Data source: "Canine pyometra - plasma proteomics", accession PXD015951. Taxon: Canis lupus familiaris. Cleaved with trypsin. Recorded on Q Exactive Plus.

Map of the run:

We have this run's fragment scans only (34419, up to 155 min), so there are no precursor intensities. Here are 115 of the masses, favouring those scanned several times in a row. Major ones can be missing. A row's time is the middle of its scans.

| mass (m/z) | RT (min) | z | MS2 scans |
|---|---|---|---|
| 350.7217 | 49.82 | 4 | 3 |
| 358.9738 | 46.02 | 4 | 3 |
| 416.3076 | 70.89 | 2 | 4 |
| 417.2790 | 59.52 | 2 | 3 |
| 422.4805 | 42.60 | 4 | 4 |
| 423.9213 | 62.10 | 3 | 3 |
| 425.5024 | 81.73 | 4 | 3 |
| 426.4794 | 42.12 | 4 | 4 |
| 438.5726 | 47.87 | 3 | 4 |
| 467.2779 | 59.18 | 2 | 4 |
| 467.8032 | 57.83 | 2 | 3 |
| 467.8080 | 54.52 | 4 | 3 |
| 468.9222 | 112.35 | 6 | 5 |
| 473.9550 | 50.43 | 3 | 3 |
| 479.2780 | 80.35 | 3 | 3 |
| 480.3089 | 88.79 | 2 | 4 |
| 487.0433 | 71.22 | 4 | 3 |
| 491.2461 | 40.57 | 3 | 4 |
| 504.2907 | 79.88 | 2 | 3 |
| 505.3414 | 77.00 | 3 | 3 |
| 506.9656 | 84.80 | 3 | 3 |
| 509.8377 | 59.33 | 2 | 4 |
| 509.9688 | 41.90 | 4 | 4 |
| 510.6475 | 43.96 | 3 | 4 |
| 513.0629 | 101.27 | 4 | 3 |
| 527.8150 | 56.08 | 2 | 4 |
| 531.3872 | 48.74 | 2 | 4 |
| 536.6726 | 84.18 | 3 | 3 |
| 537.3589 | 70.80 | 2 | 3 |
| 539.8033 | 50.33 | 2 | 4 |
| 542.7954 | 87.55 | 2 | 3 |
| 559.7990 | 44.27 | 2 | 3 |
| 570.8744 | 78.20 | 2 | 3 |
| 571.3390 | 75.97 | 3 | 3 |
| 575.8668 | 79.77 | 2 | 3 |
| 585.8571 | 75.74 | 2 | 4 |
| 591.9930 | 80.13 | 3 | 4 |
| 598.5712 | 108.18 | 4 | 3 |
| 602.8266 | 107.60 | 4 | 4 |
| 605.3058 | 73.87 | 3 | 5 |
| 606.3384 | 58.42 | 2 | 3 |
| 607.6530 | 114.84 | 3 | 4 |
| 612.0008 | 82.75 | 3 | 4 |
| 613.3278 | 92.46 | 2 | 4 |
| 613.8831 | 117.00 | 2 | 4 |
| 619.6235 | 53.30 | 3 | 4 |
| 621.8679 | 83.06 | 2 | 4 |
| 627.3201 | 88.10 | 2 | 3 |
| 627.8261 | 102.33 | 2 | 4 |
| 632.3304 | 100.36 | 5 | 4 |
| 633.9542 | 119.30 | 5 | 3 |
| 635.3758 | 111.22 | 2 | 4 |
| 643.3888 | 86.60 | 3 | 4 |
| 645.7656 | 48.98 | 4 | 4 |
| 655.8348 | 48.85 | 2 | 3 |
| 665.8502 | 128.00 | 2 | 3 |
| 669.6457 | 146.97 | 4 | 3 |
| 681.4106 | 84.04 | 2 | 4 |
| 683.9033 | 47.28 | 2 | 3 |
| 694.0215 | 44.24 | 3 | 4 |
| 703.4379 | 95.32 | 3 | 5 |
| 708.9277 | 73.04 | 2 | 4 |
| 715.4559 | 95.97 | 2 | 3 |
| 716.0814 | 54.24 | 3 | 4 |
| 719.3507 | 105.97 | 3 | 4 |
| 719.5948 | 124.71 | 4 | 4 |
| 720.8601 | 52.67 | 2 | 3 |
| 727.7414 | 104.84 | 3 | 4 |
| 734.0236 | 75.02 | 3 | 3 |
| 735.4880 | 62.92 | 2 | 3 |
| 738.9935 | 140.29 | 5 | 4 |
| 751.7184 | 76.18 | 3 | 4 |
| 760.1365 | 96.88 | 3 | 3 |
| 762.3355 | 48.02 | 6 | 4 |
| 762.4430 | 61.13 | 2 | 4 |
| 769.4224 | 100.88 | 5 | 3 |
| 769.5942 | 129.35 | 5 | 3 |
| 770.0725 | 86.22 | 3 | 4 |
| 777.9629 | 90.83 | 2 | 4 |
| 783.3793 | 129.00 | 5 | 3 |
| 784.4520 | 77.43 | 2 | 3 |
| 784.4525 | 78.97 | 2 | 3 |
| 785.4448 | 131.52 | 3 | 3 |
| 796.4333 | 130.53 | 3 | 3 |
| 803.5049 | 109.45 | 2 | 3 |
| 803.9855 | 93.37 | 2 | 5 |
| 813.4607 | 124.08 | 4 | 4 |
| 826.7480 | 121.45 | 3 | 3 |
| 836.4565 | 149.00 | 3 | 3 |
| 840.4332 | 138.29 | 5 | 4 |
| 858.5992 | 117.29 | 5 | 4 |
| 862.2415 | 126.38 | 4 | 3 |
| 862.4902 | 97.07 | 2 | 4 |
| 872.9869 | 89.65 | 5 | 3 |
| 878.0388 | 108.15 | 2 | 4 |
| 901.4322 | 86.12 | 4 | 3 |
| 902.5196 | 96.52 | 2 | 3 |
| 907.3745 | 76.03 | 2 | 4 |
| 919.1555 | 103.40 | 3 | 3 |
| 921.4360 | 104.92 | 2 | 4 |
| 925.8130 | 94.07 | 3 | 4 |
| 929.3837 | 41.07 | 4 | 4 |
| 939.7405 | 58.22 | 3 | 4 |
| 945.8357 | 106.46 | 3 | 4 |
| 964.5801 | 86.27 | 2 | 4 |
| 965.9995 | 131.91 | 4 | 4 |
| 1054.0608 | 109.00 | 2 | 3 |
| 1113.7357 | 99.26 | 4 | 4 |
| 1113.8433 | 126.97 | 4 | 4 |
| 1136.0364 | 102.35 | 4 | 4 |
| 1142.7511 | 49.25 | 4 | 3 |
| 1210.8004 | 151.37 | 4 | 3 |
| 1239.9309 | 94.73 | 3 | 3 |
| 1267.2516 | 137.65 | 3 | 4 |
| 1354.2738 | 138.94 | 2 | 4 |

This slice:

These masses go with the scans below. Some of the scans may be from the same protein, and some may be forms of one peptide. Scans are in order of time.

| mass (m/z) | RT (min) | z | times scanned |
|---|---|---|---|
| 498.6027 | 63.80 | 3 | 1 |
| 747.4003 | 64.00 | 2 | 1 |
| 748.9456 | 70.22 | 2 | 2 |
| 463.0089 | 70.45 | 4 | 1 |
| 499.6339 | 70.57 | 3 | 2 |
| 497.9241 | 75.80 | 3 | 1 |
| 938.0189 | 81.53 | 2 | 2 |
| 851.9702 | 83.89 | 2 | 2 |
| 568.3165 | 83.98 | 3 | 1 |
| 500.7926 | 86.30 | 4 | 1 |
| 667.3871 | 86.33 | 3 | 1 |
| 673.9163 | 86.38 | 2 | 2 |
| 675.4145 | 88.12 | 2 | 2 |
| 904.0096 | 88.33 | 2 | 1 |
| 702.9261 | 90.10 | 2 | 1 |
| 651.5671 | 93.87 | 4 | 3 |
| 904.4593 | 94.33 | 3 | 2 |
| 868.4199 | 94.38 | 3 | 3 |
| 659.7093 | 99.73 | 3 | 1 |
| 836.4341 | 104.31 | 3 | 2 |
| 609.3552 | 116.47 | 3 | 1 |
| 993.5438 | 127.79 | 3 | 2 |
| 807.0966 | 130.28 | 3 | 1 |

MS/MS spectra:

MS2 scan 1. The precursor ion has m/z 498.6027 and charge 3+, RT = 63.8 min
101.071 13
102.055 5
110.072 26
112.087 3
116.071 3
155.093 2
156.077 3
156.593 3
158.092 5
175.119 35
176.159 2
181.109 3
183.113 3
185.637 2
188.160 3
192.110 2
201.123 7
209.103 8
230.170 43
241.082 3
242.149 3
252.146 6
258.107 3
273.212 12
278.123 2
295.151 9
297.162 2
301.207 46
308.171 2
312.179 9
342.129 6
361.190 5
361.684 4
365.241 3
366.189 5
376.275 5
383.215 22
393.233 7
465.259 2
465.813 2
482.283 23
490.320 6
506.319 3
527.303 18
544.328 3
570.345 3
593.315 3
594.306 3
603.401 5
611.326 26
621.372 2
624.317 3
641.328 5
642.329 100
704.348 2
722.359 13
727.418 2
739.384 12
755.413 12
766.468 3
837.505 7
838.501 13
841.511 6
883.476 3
Possible peptides:
1. [TMT6plex]-APEDLQEVAHR | high
Fragment matches:
immonium Q: 101.071
immonium E: 102.055
immonium H: 110.072
immonium R-NH3: 112.087
y2^2+: 156.593
y1-NH3: 158.092
y1: 175.119
int(AH-CO): 181.109
y3^2+: 192.110
int(AH): 209.103
cleaved tag: 230.170
int(LQ): 242.149
int(QE): 258.107
a1: 273.212
y2-NH3: 295.151
y5-H2O^2+: 297.162
b1: 301.207
int(VAH): 308.171
y2: 312.179
int(PED): 342.129
y6-H2O^2+: 361.190
y6-NH3^2+: 361.684
y3-NH3: 366.189
y3: 383.215
y4-NH3: 465.259
y4: 482.283
b3: 527.303
y5-H2O: 593.315
y5: 611.326
b4-H2O: 624.317
b4: 642.329
y6-NH3: 722.359
a5: 727.418
y6: 739.384
b5: 755.413
b6: 883.476

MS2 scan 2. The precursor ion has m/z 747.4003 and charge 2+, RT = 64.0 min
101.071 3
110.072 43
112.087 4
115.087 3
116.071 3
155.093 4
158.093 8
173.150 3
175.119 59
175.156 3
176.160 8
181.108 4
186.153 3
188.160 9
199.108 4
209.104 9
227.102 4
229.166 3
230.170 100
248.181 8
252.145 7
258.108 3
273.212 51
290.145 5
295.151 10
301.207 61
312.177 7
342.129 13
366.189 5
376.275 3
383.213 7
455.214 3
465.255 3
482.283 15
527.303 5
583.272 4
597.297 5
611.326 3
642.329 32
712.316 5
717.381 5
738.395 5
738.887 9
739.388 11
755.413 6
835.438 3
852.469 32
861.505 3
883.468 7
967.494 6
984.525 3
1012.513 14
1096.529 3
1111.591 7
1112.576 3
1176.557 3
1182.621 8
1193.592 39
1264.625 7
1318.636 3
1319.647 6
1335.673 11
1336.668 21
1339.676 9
The same neutral mass as scan 1, at another charge and at about the same time. The peaks in common include that scan's b5, b6, y1, y2, y3, y4, y5 and y6.
Possible peptides:
1. [TMT6plex]-APEDLQEVAHR | high
Fragment matches:
immonium Q: 101.071
immonium H: 110.072
immonium R-NH3: 112.087
y1-NH3: 158.093
y1: 175.119
int(AH-CO): 181.108
int(PE-CO): 199.108
int(AH): 209.104
int(PE): 227.102
cleaved tag: 230.170
int(QE): 258.108
a1: 273.212
y2-NH3: 295.151
b1: 301.207
y2: 312.177
int(PED): 342.129
y3-NH3: 366.189
y3: 383.213
int(PEDL): 455.214
y4-NH3: 465.255
y4: 482.283
b3: 527.303
int(PEDLQ): 583.272
y10^2+: 597.297
y5: 611.326
b4: 642.329
int(PEDLQE): 712.316
p-H2O^2+: 738.395
p-NH3^2+: 738.887
y6: 739.388
b5: 755.413
y7-NH3: 835.438
y7: 852.469
b6: 883.468
y8: 967.494
a7: 984.525
b7: 1012.513
y9: 1096.529
b8: 1111.591
y10-NH3: 1176.557
b9: 1182.621
y10: 1193.592

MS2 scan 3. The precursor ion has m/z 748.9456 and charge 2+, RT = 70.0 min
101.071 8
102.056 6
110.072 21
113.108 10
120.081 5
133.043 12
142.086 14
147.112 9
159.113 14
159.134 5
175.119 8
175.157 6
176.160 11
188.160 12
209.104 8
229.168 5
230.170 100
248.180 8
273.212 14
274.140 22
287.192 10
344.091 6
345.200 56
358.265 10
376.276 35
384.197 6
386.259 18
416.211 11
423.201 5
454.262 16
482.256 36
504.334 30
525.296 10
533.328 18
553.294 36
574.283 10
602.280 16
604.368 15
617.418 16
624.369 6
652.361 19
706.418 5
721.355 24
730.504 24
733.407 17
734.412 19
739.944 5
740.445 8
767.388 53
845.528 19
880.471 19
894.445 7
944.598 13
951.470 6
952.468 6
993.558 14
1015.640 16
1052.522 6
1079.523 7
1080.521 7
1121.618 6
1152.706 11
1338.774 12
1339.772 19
Possible peptides:
1. [TMT6plex]-DHAVDLIQK[TMT6plex] | high
Fragment matches:
immonium Q: 101.071
immonium H: 110.072
int(HA): 209.104
cleaved tag: 230.170
b1: 345.200
y1-H2O: 358.265
y1: 376.276
b5^2+: 384.197
int(HAVD): 423.201
a2: 454.262
b2: 482.256
y2: 504.334
a3: 525.296
b3: 553.294
y3: 617.418
a4: 624.369
b4: 652.361
y4: 730.504
p-H2O^2+: 739.944
p-H2O^2+ M+1: 740.445
b5: 767.388
y5: 845.528
b6: 880.471
y6: 944.598
b7: 993.558
y7: 1015.640
b8: 1121.618

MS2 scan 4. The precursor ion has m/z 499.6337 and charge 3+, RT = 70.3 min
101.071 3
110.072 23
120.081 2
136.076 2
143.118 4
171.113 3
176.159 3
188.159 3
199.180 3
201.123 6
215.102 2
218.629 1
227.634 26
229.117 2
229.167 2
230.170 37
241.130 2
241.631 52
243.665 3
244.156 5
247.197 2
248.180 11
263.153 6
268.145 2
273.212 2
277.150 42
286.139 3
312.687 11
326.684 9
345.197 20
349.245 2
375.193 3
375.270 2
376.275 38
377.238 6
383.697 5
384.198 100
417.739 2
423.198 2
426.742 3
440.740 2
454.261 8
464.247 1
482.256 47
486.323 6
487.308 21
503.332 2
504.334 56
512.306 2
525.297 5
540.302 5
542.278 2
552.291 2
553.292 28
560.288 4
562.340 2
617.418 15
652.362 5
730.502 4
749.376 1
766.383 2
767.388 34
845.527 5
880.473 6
Same neutral mass as scan 3, in a different charge state and at about the same time. Recurring here: scan 3's b5, b5^2+, b6, y1, y2, y3, y4 and y5.
Possible peptides:
1. [TMT6plex]-DHAVDLIQK[TMT6plex] | high
Fragment matches:
immonium Q: 101.071
immonium H: 110.072
int(AV-CO): 143.118
int(AV): 171.113
int(DL-CO): 201.123
int(VD): 215.102
int(DL): 229.117
cleaved tag: 230.170
b2^2+: 241.631
y2-NH3^2+: 244.156
b3-H2O^2+: 268.145
b3^2+: 277.150
int(AVD): 286.139
b4^2+: 326.684
b1: 345.197
b5-H2O^2+: 375.193
y1: 376.275
b5^2+: 384.198
int(HAVD): 423.198
b6^2+: 440.740
a2: 454.261
b2-H2O: 464.247
b2: 482.256
y2-H2O: 486.323
y2-NH3: 487.308
y2: 504.334
a3: 525.297
b3: 553.292
y3: 617.418
b4: 652.362
y4: 730.502
b5-H2O: 749.376
b5: 767.388
y5: 845.527
b6: 880.473

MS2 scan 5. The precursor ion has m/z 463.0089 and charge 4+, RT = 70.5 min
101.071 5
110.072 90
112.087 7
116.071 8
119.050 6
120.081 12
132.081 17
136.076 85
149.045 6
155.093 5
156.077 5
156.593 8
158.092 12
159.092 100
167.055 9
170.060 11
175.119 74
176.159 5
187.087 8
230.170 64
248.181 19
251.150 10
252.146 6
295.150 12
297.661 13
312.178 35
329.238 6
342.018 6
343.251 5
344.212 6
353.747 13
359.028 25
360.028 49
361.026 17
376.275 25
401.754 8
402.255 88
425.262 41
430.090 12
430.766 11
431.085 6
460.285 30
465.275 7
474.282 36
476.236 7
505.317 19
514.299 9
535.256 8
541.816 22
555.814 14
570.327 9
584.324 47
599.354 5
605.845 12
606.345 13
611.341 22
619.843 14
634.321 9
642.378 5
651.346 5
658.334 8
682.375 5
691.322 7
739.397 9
Possible peptides:
1. [TMT6plex]-K[TMT6plex]TN[Deamidated]GSYGAWLHR | high
Fragment matches:
immonium H: 110.072
immonium R-NH3: 112.087
immonium Y: 136.076
y2^2+: 156.593
y1-NH3: 158.092
immonium W: 159.092
y1: 175.119
cleaved tag: 230.170
int(LH): 251.150
y2-NH3: 295.150
y4-NH3^2+: 297.661
y2: 312.178
b3^2+: 402.255
y3: 425.262
b4^2+: 430.766
b5-H2O^2+: 465.275
b5^2+: 474.282
b6^2+: 555.814
b7^2+: 584.324
y4: 611.341
b8^2+: 619.843
y5: 682.375
y6: 739.397

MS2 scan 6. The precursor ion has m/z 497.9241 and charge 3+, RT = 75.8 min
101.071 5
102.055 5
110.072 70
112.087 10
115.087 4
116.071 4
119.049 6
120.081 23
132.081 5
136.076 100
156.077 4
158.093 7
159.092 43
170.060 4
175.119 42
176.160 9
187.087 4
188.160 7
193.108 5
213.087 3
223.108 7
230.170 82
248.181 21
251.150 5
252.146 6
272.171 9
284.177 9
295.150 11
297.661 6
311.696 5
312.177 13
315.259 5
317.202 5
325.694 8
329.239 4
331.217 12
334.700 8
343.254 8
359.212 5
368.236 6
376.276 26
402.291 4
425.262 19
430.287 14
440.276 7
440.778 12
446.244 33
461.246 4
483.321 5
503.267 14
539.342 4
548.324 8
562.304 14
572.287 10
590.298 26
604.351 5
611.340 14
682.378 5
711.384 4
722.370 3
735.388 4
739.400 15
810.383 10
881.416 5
Compared with scan 5, this peptide measures about 357.26 Da lighter. Recurring here: that scan's y1, y2, y3, y4, y5 and y6.
Possible peptides:
1. [TMT6plex]-TN[Deamidated]GSYGAWLHR | high
Fragment matches:
immonium H: 110.072
immonium R-NH3: 112.087
immonium Y: 136.076
y1-NH3: 158.093
immonium W: 159.092
y1: 175.119
cleaved tag: 230.170
int(LH): 251.150
y2-NH3: 295.150
y4-NH3^2+: 297.661
y2: 312.177
b1: 331.217
y3: 425.262
b2: 446.244
b3: 503.267
a4: 562.304
b4-H2O: 572.287
b4: 590.298
y4: 611.340
y5: 682.378
y6-NH3: 722.370
y6: 739.400
b6: 810.383
b7: 881.416

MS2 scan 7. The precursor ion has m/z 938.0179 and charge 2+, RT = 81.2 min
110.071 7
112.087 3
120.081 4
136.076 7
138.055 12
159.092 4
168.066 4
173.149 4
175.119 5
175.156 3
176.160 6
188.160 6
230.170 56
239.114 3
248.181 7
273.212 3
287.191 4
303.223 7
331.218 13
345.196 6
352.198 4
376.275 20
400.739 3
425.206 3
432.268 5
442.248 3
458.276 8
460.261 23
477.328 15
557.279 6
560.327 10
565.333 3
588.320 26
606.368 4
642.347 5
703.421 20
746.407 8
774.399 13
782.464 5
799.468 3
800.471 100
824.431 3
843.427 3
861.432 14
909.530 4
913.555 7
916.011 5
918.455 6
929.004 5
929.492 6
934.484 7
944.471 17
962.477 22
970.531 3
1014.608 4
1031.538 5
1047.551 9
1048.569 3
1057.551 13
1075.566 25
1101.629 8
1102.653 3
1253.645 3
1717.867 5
Possible peptides:
1. [TMT6plex]-TEQWSTLPPETK[TMT6plex] | high
Fragment matches:
immonium W: 159.092
cleaved tag: 230.170
a1: 303.223
b1: 331.218
y1: 376.275
int(PPET): 425.206
a2: 432.268
b2-H2O: 442.248
b2: 460.261
y2: 477.328
a3: 560.327
b3: 588.320
y3: 606.368
y4: 703.421
a4: 746.407
b4: 774.399
y5-H2O: 782.464
y5: 800.471
b5-H2O: 843.427
b5: 861.432
y6: 913.555
p-H2O^2+: 929.004
a6: 934.484
b6-H2O: 944.471
b6: 962.477
y7: 1014.608
b7-H2O: 1057.551
b7: 1075.566
y8: 1101.629

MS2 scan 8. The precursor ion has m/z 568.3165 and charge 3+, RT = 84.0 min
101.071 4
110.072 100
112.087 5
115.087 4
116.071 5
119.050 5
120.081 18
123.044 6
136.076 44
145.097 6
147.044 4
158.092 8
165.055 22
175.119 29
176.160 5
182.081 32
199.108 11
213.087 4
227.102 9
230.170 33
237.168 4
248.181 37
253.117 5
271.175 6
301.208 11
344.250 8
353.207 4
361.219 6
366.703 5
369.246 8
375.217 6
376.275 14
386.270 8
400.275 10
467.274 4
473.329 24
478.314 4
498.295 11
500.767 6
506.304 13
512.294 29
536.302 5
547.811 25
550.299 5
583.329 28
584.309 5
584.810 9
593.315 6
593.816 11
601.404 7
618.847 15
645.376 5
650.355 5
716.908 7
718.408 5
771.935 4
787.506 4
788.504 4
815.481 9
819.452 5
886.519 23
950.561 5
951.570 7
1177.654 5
Possible peptides:
1. [TMT6plex]-ASVGTLGAHAAAITAY | high
Fragment matches:
immonium H: 110.072
immonium Y: 136.076
y1: 182.081
cleaved tag: 230.170
y2: 253.117
b1: 301.208
b9^2+: 512.294
b10^2+: 547.811
b11^2+: 583.329
b12^2+: 618.847
b5: 645.376
b14-H2O^2+: 716.908
b7: 815.481
b8: 886.519

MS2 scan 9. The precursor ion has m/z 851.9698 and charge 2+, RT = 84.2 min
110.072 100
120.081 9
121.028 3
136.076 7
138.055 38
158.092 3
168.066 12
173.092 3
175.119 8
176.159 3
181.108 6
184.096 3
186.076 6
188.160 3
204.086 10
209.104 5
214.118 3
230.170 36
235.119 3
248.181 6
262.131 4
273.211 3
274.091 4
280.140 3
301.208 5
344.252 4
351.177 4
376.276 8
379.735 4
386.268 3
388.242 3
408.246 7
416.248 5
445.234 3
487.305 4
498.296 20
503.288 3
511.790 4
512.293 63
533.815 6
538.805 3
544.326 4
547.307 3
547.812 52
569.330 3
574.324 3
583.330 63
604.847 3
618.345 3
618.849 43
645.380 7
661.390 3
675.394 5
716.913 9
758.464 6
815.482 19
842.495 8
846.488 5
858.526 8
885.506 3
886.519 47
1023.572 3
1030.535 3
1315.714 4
The same neutral mass as scan 8, in a different charge state and at about the same time. Recurring here: that scan's b1, b5, b7, b8, b9^2+, b10^2+, b11^2+ and b12^2+.
Possible peptides:
1. [TMT6plex]-ASVGTLGAHAAAITAY | high
Fragment matches:
immonium H: 110.072
immonium Y: 136.076
int(TA): 173.092
int(AH-CO): 181.108
int(AH): 209.104
int(AAA): 214.118
cleaved tag: 230.170
a1: 273.211
int(AHA): 280.140
b1: 301.208
int(AHAA): 351.177
b2: 388.242
b3: 487.305
b9-H2O^2+: 503.288
b9^2+: 512.293
b10-H2O^2+: 538.805
b4: 544.326
b10^2+: 547.812
b11-H2O^2+: 574.324
b11^2+: 583.330
b12^2+: 618.849
b5: 645.380
b13^2+: 675.394
b14-H2O^2+: 716.913
b6: 758.464
b7: 815.482
a8: 858.526
b8: 886.519
b9: 1023.572
y14: 1315.714

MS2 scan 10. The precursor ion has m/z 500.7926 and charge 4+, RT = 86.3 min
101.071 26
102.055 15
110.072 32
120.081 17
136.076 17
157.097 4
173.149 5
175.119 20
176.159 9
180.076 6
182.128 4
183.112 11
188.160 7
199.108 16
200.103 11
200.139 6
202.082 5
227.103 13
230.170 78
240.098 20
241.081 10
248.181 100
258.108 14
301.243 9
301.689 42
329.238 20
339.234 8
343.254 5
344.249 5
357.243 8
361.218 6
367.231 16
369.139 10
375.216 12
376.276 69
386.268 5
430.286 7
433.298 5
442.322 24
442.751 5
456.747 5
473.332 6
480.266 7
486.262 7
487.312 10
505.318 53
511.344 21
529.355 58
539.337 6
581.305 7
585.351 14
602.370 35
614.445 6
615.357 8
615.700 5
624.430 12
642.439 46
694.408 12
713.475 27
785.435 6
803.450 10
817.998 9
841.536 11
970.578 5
Possible peptides:
1. [TMT6plex]-VLSLAQEQVGGSPEK[TMT6plex] | high
Fragment matches:
immonium Q: 101.071
immonium E: 102.055
int(VG): 157.097
int(PE-CO): 199.108
int(AQ): 200.103
int(GGS): 202.082
int(PE): 227.103
cleaved tag: 230.170
int(QE-H2O): 240.098
int(QE): 258.108
a1: 301.243
y3^2+: 301.689
b1: 329.238
y1: 376.276
b2: 442.322
y7-H2O^2+: 442.751
y2-H2O: 487.312
y2: 505.318
b3-H2O: 511.344
b3: 529.355
y3: 602.370
a4: 614.445
b4-H2O: 624.430
b4: 642.439
b5: 713.475
y6-H2O: 785.435
y6: 803.450
b6: 841.536
b7: 970.578

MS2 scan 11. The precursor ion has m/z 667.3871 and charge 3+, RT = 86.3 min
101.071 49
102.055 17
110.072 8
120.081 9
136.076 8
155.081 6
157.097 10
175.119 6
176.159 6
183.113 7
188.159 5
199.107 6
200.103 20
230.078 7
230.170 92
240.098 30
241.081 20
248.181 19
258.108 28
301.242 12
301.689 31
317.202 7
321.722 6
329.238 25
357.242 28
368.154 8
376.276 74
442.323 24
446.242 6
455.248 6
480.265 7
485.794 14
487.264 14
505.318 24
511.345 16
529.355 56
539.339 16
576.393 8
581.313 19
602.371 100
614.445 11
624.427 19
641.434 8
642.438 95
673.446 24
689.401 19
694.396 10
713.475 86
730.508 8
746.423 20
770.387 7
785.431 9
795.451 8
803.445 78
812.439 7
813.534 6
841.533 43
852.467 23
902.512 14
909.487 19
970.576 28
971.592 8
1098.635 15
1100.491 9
Same neutral mass as scan 10, at another charge and at about the same time. Shared peaks include scan 10's b5, b6, b7, y1, y2, y3, y3^2+ and y6.
Possible peptides:
1. [TMT6plex]-VLSLAQEQVGGSPEK[TMT6plex] | high
Fragment matches:
immonium Q: 101.071
immonium E: 102.055
int(VG): 157.097
int(AQ): 200.103
cleaved tag: 230.170
int(QE-H2O): 240.098
int(QE): 258.108
a1: 301.242
y3^2+: 301.689
b1: 329.238
y1: 376.276
b2: 442.323
y2: 505.318
b3-H2O: 511.345
b3: 529.355
y3: 602.371
a4: 614.445
b4-H2O: 624.427
b4: 642.438
y4: 689.401
b5: 713.475
y5: 746.423
y6-H2O: 785.431
y6: 803.445
a6: 813.534
b6: 841.533
y7: 902.512
b7: 970.576
b8: 1098.635
Probable co-eluting peptide: [TMT6plex]-SYTITGLQPGTDYK[TMT6plex] (3+, m/z 668.04): b2 480.265, y2 539.339, b3 581.313, b4 694.396, y5 812.439, b6 852.467, y6 909.487

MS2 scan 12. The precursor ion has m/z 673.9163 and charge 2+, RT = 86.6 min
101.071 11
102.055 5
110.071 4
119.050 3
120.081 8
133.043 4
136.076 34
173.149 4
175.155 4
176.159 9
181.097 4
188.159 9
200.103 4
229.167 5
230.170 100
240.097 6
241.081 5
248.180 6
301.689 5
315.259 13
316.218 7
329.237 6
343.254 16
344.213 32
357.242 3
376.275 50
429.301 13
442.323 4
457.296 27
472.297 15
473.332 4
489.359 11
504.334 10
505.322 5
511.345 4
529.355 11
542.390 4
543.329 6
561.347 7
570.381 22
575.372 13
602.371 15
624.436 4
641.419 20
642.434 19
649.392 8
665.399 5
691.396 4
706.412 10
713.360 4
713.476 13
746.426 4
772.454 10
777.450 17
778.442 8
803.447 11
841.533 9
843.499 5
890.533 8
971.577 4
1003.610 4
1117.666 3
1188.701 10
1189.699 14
Possible peptides:
1. [TMT6plex]-NLLAMAQK[TMT6plex] | high
Fragment matches:
immonium Q: 101.071
cleaved tag: 230.170
a1: 316.218
b1: 344.213
y1: 376.275
a2: 429.301
b2: 457.296
y2: 504.334
a3: 542.390
b3: 570.381
y3: 575.372
b4: 641.419
p-NH3^2+: 665.399
y4: 706.412
b5: 772.454
y5: 777.450
b6: 843.499
y6: 890.533
y7: 1003.610

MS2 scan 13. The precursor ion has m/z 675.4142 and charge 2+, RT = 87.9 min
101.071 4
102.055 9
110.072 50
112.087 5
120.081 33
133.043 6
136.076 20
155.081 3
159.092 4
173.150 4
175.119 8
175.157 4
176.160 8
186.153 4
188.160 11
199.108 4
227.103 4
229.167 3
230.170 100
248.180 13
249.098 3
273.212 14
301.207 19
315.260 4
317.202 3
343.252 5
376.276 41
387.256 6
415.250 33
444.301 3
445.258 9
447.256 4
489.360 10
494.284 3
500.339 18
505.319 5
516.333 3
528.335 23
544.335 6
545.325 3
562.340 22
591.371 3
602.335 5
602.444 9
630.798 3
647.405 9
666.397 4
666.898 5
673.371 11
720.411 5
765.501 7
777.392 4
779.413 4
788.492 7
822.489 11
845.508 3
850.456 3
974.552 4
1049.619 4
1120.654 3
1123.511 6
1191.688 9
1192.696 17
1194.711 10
Possible peptides:
1. [TMT6plex]-ANLFLGEK[TMT6plex] | high
Fragment matches:
immonium E: 102.055
immonium F: 120.081
cleaved tag: 230.170
a1: 273.212
b1: 301.207
y1: 376.276
a2: 387.256
b2: 415.250
a3: 500.339
y2: 505.319
b3: 528.335
y3-H2O: 544.335
y3: 562.340
p-NH3^2+: 666.898
b5: 788.492
y5: 822.489
b6: 845.508
b7: 974.552
y7: 1049.619

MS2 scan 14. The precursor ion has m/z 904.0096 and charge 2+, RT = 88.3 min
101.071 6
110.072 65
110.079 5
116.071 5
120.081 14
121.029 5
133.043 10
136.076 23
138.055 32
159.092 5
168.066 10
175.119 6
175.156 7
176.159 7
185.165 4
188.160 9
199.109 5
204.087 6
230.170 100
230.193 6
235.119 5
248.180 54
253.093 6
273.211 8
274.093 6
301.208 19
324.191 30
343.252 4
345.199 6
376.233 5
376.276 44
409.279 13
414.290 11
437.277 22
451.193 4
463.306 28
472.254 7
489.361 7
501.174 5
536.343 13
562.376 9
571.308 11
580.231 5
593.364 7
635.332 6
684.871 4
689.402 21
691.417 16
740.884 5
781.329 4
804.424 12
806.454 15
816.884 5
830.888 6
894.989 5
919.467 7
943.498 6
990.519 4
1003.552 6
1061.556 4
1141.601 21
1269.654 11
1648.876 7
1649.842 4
Possible peptides:
1. [TMT6plex]-AIFQDDAAEQLK[TMT6plex] | high
Fragment matches:
immonium Q: 101.071
immonium F: 120.081
cleaved tag: 230.170
a1: 273.211
b1: 301.208
y1: 376.276
b2: 414.290
y2: 489.361
p-H2O^2+: 894.989
b6: 919.467
b7: 990.519
y7: 1003.552
b8: 1061.556

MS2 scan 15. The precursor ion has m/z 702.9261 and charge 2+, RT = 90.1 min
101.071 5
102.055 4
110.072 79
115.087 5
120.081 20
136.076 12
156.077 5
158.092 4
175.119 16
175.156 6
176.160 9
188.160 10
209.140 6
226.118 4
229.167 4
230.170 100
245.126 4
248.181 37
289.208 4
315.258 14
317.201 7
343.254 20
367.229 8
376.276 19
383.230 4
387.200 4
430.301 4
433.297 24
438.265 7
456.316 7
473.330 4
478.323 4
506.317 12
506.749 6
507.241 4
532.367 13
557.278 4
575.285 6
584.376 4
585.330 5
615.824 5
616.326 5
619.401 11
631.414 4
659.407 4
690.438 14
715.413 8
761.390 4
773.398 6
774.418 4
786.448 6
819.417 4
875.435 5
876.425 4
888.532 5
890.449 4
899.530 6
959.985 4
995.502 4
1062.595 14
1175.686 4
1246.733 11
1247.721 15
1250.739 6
Possible peptides:
1. [TMT6plex]-IYLAPTLAASR | high
Fragment matches:
immonium Y: 136.076
y1-NH3: 158.092
y1: 175.119
cleaved tag: 230.170
y2-NH3: 245.126
a1: 315.258
b1: 343.254
int(LAPT): 383.230
y4-NH3: 387.200
a2: 478.323
b2: 506.317
b3: 619.401
b4: 690.438
y7: 715.413
y8: 786.448
b6: 888.532
y9: 899.530
y10: 1062.595

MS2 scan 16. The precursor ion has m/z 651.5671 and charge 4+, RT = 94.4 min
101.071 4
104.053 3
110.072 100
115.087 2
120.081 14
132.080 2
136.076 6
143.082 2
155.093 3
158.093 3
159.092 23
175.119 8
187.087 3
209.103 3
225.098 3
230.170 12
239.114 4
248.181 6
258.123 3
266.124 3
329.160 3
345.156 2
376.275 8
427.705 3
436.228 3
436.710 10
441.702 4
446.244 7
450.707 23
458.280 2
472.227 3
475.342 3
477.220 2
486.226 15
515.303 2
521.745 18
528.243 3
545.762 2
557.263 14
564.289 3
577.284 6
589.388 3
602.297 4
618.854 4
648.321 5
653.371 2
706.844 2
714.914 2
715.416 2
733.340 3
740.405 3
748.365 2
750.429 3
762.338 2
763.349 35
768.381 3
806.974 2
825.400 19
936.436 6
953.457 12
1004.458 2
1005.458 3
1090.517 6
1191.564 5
Possible peptides:
1. [TMT6plex]-SEMADHAAAWLTHQGGFQGGFR | high
Fragment matches:
immonium Q: 101.071
immonium M: 104.053
immonium H: 110.072
int(AA-CO): 115.087
immonium F: 120.081
int(AA): 143.082
y1-NH3: 158.093
immonium W: 159.092
y1: 175.119
int(HA): 209.103
cleaved tag: 230.170
int(TH): 239.114
int(AW): 258.123
int(HQ): 266.124
int(AAW): 329.160
y4: 436.228
b6-H2O^2+: 441.702
b2: 446.244
b6^2+: 450.707
b7-H2O^2+: 477.220
b7^2+: 486.226
b8^2+: 521.745
y10^2+: 545.762
b9^2+: 557.263
y5: 564.289
b3: 577.284
b4: 648.321
b11^2+: 706.844
b12-H2O^2+: 748.365
b5: 763.349
y7: 768.381
y8: 825.400
y9-NH3: 936.436
y9: 953.457
y10: 1090.517
y11: 1191.564

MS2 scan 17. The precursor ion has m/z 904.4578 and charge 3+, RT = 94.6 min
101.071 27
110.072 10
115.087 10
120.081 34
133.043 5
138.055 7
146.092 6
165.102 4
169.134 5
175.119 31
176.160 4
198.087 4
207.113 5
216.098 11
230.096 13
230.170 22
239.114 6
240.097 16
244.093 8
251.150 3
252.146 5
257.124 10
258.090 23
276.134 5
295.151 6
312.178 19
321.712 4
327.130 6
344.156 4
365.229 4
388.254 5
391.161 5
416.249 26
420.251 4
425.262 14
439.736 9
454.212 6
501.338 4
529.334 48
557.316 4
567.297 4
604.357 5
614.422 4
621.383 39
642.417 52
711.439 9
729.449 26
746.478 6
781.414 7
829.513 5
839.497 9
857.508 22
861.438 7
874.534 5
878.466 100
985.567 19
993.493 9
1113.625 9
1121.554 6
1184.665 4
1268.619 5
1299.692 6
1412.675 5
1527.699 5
Possible peptides:
1. [TMT6plex]-WLLSQQQADGSFQDPC[Carbamidomethyl]PVLHR | high
Fragment matches:
immonium Q: 101.071
immonium H: 110.072
immonium F: 120.081
immonium C(cam): 133.043
y1: 175.119
int(SQ-H2O): 198.087
int(SQ): 216.098
int(PC[Carbamidomethyl]-CO): 230.096
cleaved tag: 230.170
int(QD): 244.093
int(LH): 251.150
int(QQ): 257.124
int(PC[Carbamidomethyl]): 258.090
int(FQ): 276.134
y2-NH3: 295.151
y2: 312.178
int(SQQ): 344.156
a1: 388.254
int(FQD): 391.161
b1: 416.249
y3: 425.262
y7^2+: 439.736
int(PC[Carbamidomethyl]PV): 454.212
a2: 501.338
b2: 529.334
int(PC[Carbamidomethyl]PVL): 567.297
y5-NH3: 604.357
a3: 614.422
y5: 621.383
b3: 642.417
b4-H2O: 711.439
b4: 729.449
y6: 781.414
a5: 829.513
b5-H2O: 839.497
b5: 857.508
y7-NH3: 861.438
y7: 878.466
b6: 985.567
y8: 993.493
b7: 1113.625
y9: 1121.554
b8: 1184.665
y10: 1268.619
b9: 1299.692
y12: 1412.675
y13: 1527.699

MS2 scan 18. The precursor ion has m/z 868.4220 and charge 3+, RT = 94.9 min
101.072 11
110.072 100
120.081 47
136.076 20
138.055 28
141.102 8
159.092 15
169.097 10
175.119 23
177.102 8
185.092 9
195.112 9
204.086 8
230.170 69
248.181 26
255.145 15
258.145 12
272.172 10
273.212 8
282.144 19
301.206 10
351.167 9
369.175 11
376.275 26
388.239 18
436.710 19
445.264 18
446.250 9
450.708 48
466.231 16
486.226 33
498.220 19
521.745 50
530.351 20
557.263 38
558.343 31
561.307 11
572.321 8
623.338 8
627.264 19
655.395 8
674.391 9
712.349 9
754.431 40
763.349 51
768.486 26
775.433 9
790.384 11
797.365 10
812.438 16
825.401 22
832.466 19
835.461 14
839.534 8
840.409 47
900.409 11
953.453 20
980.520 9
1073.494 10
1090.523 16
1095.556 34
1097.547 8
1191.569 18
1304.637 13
Same neutral mass as scan 16, at another charge. The peaks in common include scan 16's b7^2+, b8^2+, b9^2+, y1, y8, y9, y10 and y11.
Possible peptides:
1. [TMT6plex]-SEMADHAAAWLTHQGGFQGGFR | high
Fragment matches:
immonium Q: 101.072
immonium H: 110.072
immonium F: 120.081
immonium W: 159.092
y1: 175.119
cleaved tag: 230.170
b2: 446.250
b6^2+: 450.708
b7^2+: 486.226
b8^2+: 521.745
b9^2+: 557.263
b5: 763.349
y8: 825.401
b6: 900.409
y9: 953.453
y10-NH3: 1073.494
y10: 1090.523
y11: 1191.569
y12: 1304.637

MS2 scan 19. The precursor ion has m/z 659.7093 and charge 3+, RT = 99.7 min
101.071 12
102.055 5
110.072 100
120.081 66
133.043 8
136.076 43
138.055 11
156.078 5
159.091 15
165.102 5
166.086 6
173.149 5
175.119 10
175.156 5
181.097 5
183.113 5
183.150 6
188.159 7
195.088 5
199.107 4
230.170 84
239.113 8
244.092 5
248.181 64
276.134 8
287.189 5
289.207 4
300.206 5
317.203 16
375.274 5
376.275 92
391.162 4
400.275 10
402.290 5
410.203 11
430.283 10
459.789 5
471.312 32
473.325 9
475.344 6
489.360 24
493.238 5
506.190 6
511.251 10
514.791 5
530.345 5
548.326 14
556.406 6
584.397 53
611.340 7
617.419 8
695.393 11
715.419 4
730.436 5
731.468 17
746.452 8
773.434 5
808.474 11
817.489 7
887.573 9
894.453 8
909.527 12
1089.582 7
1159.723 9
Against scan 14, this peptide measures about 170.10 Da heavier. Shared peaks include scan 14's y1 and y2. Shifted by that mass: scan 14's b1 to 471.312 (b3 here), b2 to 584.397 (b4 here), b6 to 1089.582 (b8 here).
Possible peptides:
1. [TMT6plex]-GLAIFQDDAAEQLK[TMT6plex] | high
Fragment matches:
immonium Q: 101.071
immonium E: 102.055
immonium F: 120.081
cleaved tag: 230.170
b1: 287.189
y1: 376.275
int(FQD): 391.162
b2: 400.275
b3: 471.312
y2: 489.360
int(FQDD): 506.190
b4: 584.397
y3: 617.419
b5: 731.468
y4: 746.452
y5: 817.489
b8: 1089.582

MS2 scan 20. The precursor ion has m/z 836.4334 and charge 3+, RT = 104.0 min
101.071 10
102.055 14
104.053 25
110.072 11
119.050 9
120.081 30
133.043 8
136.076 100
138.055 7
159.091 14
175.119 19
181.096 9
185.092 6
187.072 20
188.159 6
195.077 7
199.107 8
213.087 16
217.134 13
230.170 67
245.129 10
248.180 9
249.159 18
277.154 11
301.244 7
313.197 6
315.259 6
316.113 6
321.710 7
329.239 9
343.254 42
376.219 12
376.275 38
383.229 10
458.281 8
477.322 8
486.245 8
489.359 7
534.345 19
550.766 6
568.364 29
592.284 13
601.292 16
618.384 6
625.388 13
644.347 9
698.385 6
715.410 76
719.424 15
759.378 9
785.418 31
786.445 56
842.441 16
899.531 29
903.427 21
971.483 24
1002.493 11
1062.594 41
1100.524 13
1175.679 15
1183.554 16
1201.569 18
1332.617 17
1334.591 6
Relative to scan 15, this peptide measures about 1102.44 Da heavier. Recurring here: that scan's b1, y1, y7, y8, y9 and y10.
Possible peptides:
1. [TMT6plex]-LPQGC[Carbamidomethyl]GEQ[Deamidated]TMIYLAPTLAASR | high
Fragment matches:
immonium Q: 101.071
immonium E: 102.055
immonium M: 104.053
immonium C(cam): 133.043
immonium Y: 136.076
y1: 175.119
int(PT-H2O): 181.096
int(GE): 187.072
int(PT): 199.107
cleaved tag: 230.170
int(IY-CO): 249.159
int(IY): 277.154
a1: 315.259
int(GEQ[Deamidated]): 316.113
b1: 343.254
int(LAPT): 383.229
b3: 568.364
b4: 625.388
y7-NH3: 698.385
y7: 715.410
b5: 785.418
y8: 786.445
b6: 842.441
y9: 899.531
b7: 971.483
y10: 1062.594
b8: 1100.524
y11: 1175.679
b9-H2O: 1183.554
b9: 1201.569
b10: 1332.617

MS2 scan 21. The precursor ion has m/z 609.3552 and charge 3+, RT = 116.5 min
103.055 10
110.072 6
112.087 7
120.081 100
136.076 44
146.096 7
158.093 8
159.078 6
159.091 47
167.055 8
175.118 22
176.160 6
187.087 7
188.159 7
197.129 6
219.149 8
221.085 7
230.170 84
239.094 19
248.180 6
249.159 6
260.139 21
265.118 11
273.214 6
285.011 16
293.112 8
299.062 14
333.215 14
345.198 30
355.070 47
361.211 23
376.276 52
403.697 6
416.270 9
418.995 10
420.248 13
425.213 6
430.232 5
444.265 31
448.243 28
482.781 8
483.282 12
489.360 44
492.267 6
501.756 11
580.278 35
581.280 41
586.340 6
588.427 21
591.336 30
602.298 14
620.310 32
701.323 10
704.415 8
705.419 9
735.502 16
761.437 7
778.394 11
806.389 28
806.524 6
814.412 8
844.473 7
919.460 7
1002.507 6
Possible peptides:
1. [TMT6plex]-DSSTWLTAFVLK[TMT6plex] | high
Fragment matches:
immonium F: 120.081
immonium W: 159.091
cleaved tag: 230.170
b1: 345.198
y1: 376.276
y2: 489.360
y3: 588.427
b4-H2O: 602.298
b4: 620.310
y4: 735.502
a5: 778.394
b5: 806.389
y5: 806.524
b7-H2O: 1002.507
Probable co-eluting peptide: [TMT6plex]-DVFLGTFLYEYAR (3+, m/z 608.33): y1 175.118, b2 444.265, b3 591.336, y5 701.323, b4 704.415, b5 761.437, y6 814.412

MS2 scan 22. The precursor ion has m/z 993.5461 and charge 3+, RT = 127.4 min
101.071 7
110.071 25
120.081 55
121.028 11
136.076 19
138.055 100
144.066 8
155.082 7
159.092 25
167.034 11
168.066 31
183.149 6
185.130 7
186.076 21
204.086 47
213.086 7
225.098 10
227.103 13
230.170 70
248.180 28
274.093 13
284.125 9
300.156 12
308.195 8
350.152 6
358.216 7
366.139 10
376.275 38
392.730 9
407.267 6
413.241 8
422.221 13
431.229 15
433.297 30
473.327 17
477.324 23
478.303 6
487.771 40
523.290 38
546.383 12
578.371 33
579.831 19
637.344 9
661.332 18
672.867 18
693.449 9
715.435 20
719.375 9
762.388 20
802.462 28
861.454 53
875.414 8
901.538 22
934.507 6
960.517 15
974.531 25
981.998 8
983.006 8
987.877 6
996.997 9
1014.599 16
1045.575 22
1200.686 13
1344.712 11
Possible peptides:
1. [TMT6plex]-STQDTVIALDALSAYWIVSHTTK[TMT6plex] | high
Fragment matches:
immonium Q: 101.071
immonium H: 110.071
immonium Y: 136.076
immonium W: 159.092
cleaved tag: 230.170
int(ALD): 300.156
y4^2+: 358.216
y1: 376.275
y5-H2O^2+: 392.730
int(IALD): 413.241
y2: 477.324
y3: 578.371
b4: 661.332
y4: 715.435
b5: 762.388
y5: 802.462
b6: 861.454
y6: 901.538
b7: 974.531
p-NH3^3+: 987.877
y7: 1014.599
b8: 1045.575
y8: 1200.686
b11: 1344.712

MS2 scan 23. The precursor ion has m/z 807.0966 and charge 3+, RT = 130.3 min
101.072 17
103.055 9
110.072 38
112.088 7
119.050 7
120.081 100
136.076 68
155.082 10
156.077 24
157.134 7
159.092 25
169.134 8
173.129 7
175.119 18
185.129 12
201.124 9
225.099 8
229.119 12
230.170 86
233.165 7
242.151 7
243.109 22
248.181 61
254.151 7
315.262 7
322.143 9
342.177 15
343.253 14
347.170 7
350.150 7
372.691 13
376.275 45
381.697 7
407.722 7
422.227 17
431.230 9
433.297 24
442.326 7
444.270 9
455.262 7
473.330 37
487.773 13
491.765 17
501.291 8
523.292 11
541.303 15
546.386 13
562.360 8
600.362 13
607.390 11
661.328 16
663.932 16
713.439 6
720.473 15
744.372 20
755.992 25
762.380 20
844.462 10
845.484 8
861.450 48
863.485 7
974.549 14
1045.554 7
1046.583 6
Against scan 22, the neutral mass is about 559.35 Da lighter. Shared peaks include that scan's b4, b5 and b6. Moved by the same mass: scan 22's y5 to 243.109 (y2 here), y7 to 455.262 (y4 here).
Possible peptides:
1. [TMT6plex]-STQDTVIALDALSAYWIVSH | fairly high
Fragment matches:
immonium Q: 101.072
immonium H: 110.072
immonium Y: 136.076
y1: 156.077
immonium W: 159.092
y2-H2O: 225.099
cleaved tag: 230.170
y2: 243.109
y3: 342.177
y4: 455.262
b4: 661.328
b5-H2O: 744.372
b5: 762.380
b6: 861.450

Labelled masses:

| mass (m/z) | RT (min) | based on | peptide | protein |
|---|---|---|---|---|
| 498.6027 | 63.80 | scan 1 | [TMT6plex]-APEDLQEVAHR | C4a anaphylatoxin (A0A8P0PB17) |
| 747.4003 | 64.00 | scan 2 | [TMT6plex]-APEDLQEVAHR | C4a anaphylatoxin (A0A8P0PB17) |
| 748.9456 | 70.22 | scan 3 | [TMT6plex]-DHAVDLIQK[TMT6plex] | C4a anaphylatoxin (A0A8P0PB17) |
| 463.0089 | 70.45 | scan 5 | [TMT6plex]-K[TMT6plex]TN[Deamidated]GSYGAWLHR | C4a anaphylatoxin (A0A8P0PB17) |
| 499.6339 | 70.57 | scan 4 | [TMT6plex]-DHAVDLIQK[TMT6plex] | C4a anaphylatoxin (A0A8P0PB17) |
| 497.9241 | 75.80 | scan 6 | [TMT6plex]-TN[Deamidated]GSYGAWLHR | C4a anaphylatoxin (A0A8P0PB17) |
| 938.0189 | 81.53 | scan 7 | [TMT6plex]-TEQWSTLPPETK[TMT6plex] | C4a anaphylatoxin (A0A8P0PB17) |
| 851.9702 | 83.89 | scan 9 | [TMT6plex]-ASVGTLGAHAAAITAY | C4a anaphylatoxin (A0A8P0PB17) |
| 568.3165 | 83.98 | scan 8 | [TMT6plex]-ASVGTLGAHAAAITAY | C4a anaphylatoxin (A0A8P0PB17) |
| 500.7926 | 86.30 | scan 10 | [TMT6plex]-VLSLAQEQVGGSPEK[TMT6plex] | C4a anaphylatoxin (A0A8P0PB17) |
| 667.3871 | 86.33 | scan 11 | [TMT6plex]-VLSLAQEQVGGSPEK[TMT6plex] | C4a anaphylatoxin (A0A8P0PB17) |
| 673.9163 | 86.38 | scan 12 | [TMT6plex]-NLLAMAQK[TMT6plex] | C4a anaphylatoxin (A0A8P0PB17) |
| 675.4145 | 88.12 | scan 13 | [TMT6plex]-ANLFLGEK[TMT6plex] | C4a anaphylatoxin (A0A8P0PB17) |
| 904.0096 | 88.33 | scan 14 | [TMT6plex]-AIFQDDAAEQLK[TMT6plex] | C4a anaphylatoxin (A0A8P0PB17) |
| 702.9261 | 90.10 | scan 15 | [TMT6plex]-IYLAPTLAASR | C4a anaphylatoxin (A0A8P0PB17) |
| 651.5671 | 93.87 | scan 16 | [TMT6plex]-SEMADHAAAWLTHQGGFQGGFR | C4a anaphylatoxin (A0A8P0PB17) |
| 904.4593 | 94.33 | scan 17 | [TMT6plex]-WLLSQQQADGSFQDPC[Carbamidomethyl]PVLHR | C4a anaphylatoxin (A0A8P0PB17) |
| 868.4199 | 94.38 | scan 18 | [TMT6plex]-SEMADHAAAWLTHQGGFQGGFR | C4a anaphylatoxin (A0A8P0PB17) |
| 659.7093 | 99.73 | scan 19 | [TMT6plex]-GLAIFQDDAAEQLK[TMT6plex] | C4a anaphylatoxin (A0A8P0PB17) |
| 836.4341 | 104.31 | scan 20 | [TMT6plex]-LPQGC[Carbamidomethyl]GEQ[Deamidated]TMIYLAPTLAASR | C4a anaphylatoxin (A0A8P0PB17) |
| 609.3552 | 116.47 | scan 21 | [TMT6plex]-DSSTWLTAFVLK[TMT6plex] | C4a anaphylatoxin (A0A8P0PB17) |
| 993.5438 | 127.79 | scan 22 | [TMT6plex]-STQDTVIALDALSAYWIVSHTTK[TMT6plex] | C4a anaphylatoxin (A0A8P0PB17) |
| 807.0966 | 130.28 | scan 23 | [TMT6plex]-STQDTVIALDALSAYWIVSH | C4a anaphylatoxin (A0A8P0PB17) |

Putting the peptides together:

- Scans 1, 2, 3, 4, 5, 6, 7, 8, 9, 10, 11, 12, 13, 14, 15, 16, 17, 18, 19, 20, 21, 22 and 23: 18 peptides of C4a anaphylatoxin (LOC481722, A0A8P0PB17). These scans cover residues 1160-1180, 1185-1205, 1215-1253, 1260-1280, 1306-1319, 1329-1352, 1359-1377 and 1433-1477 of its 1898 residues.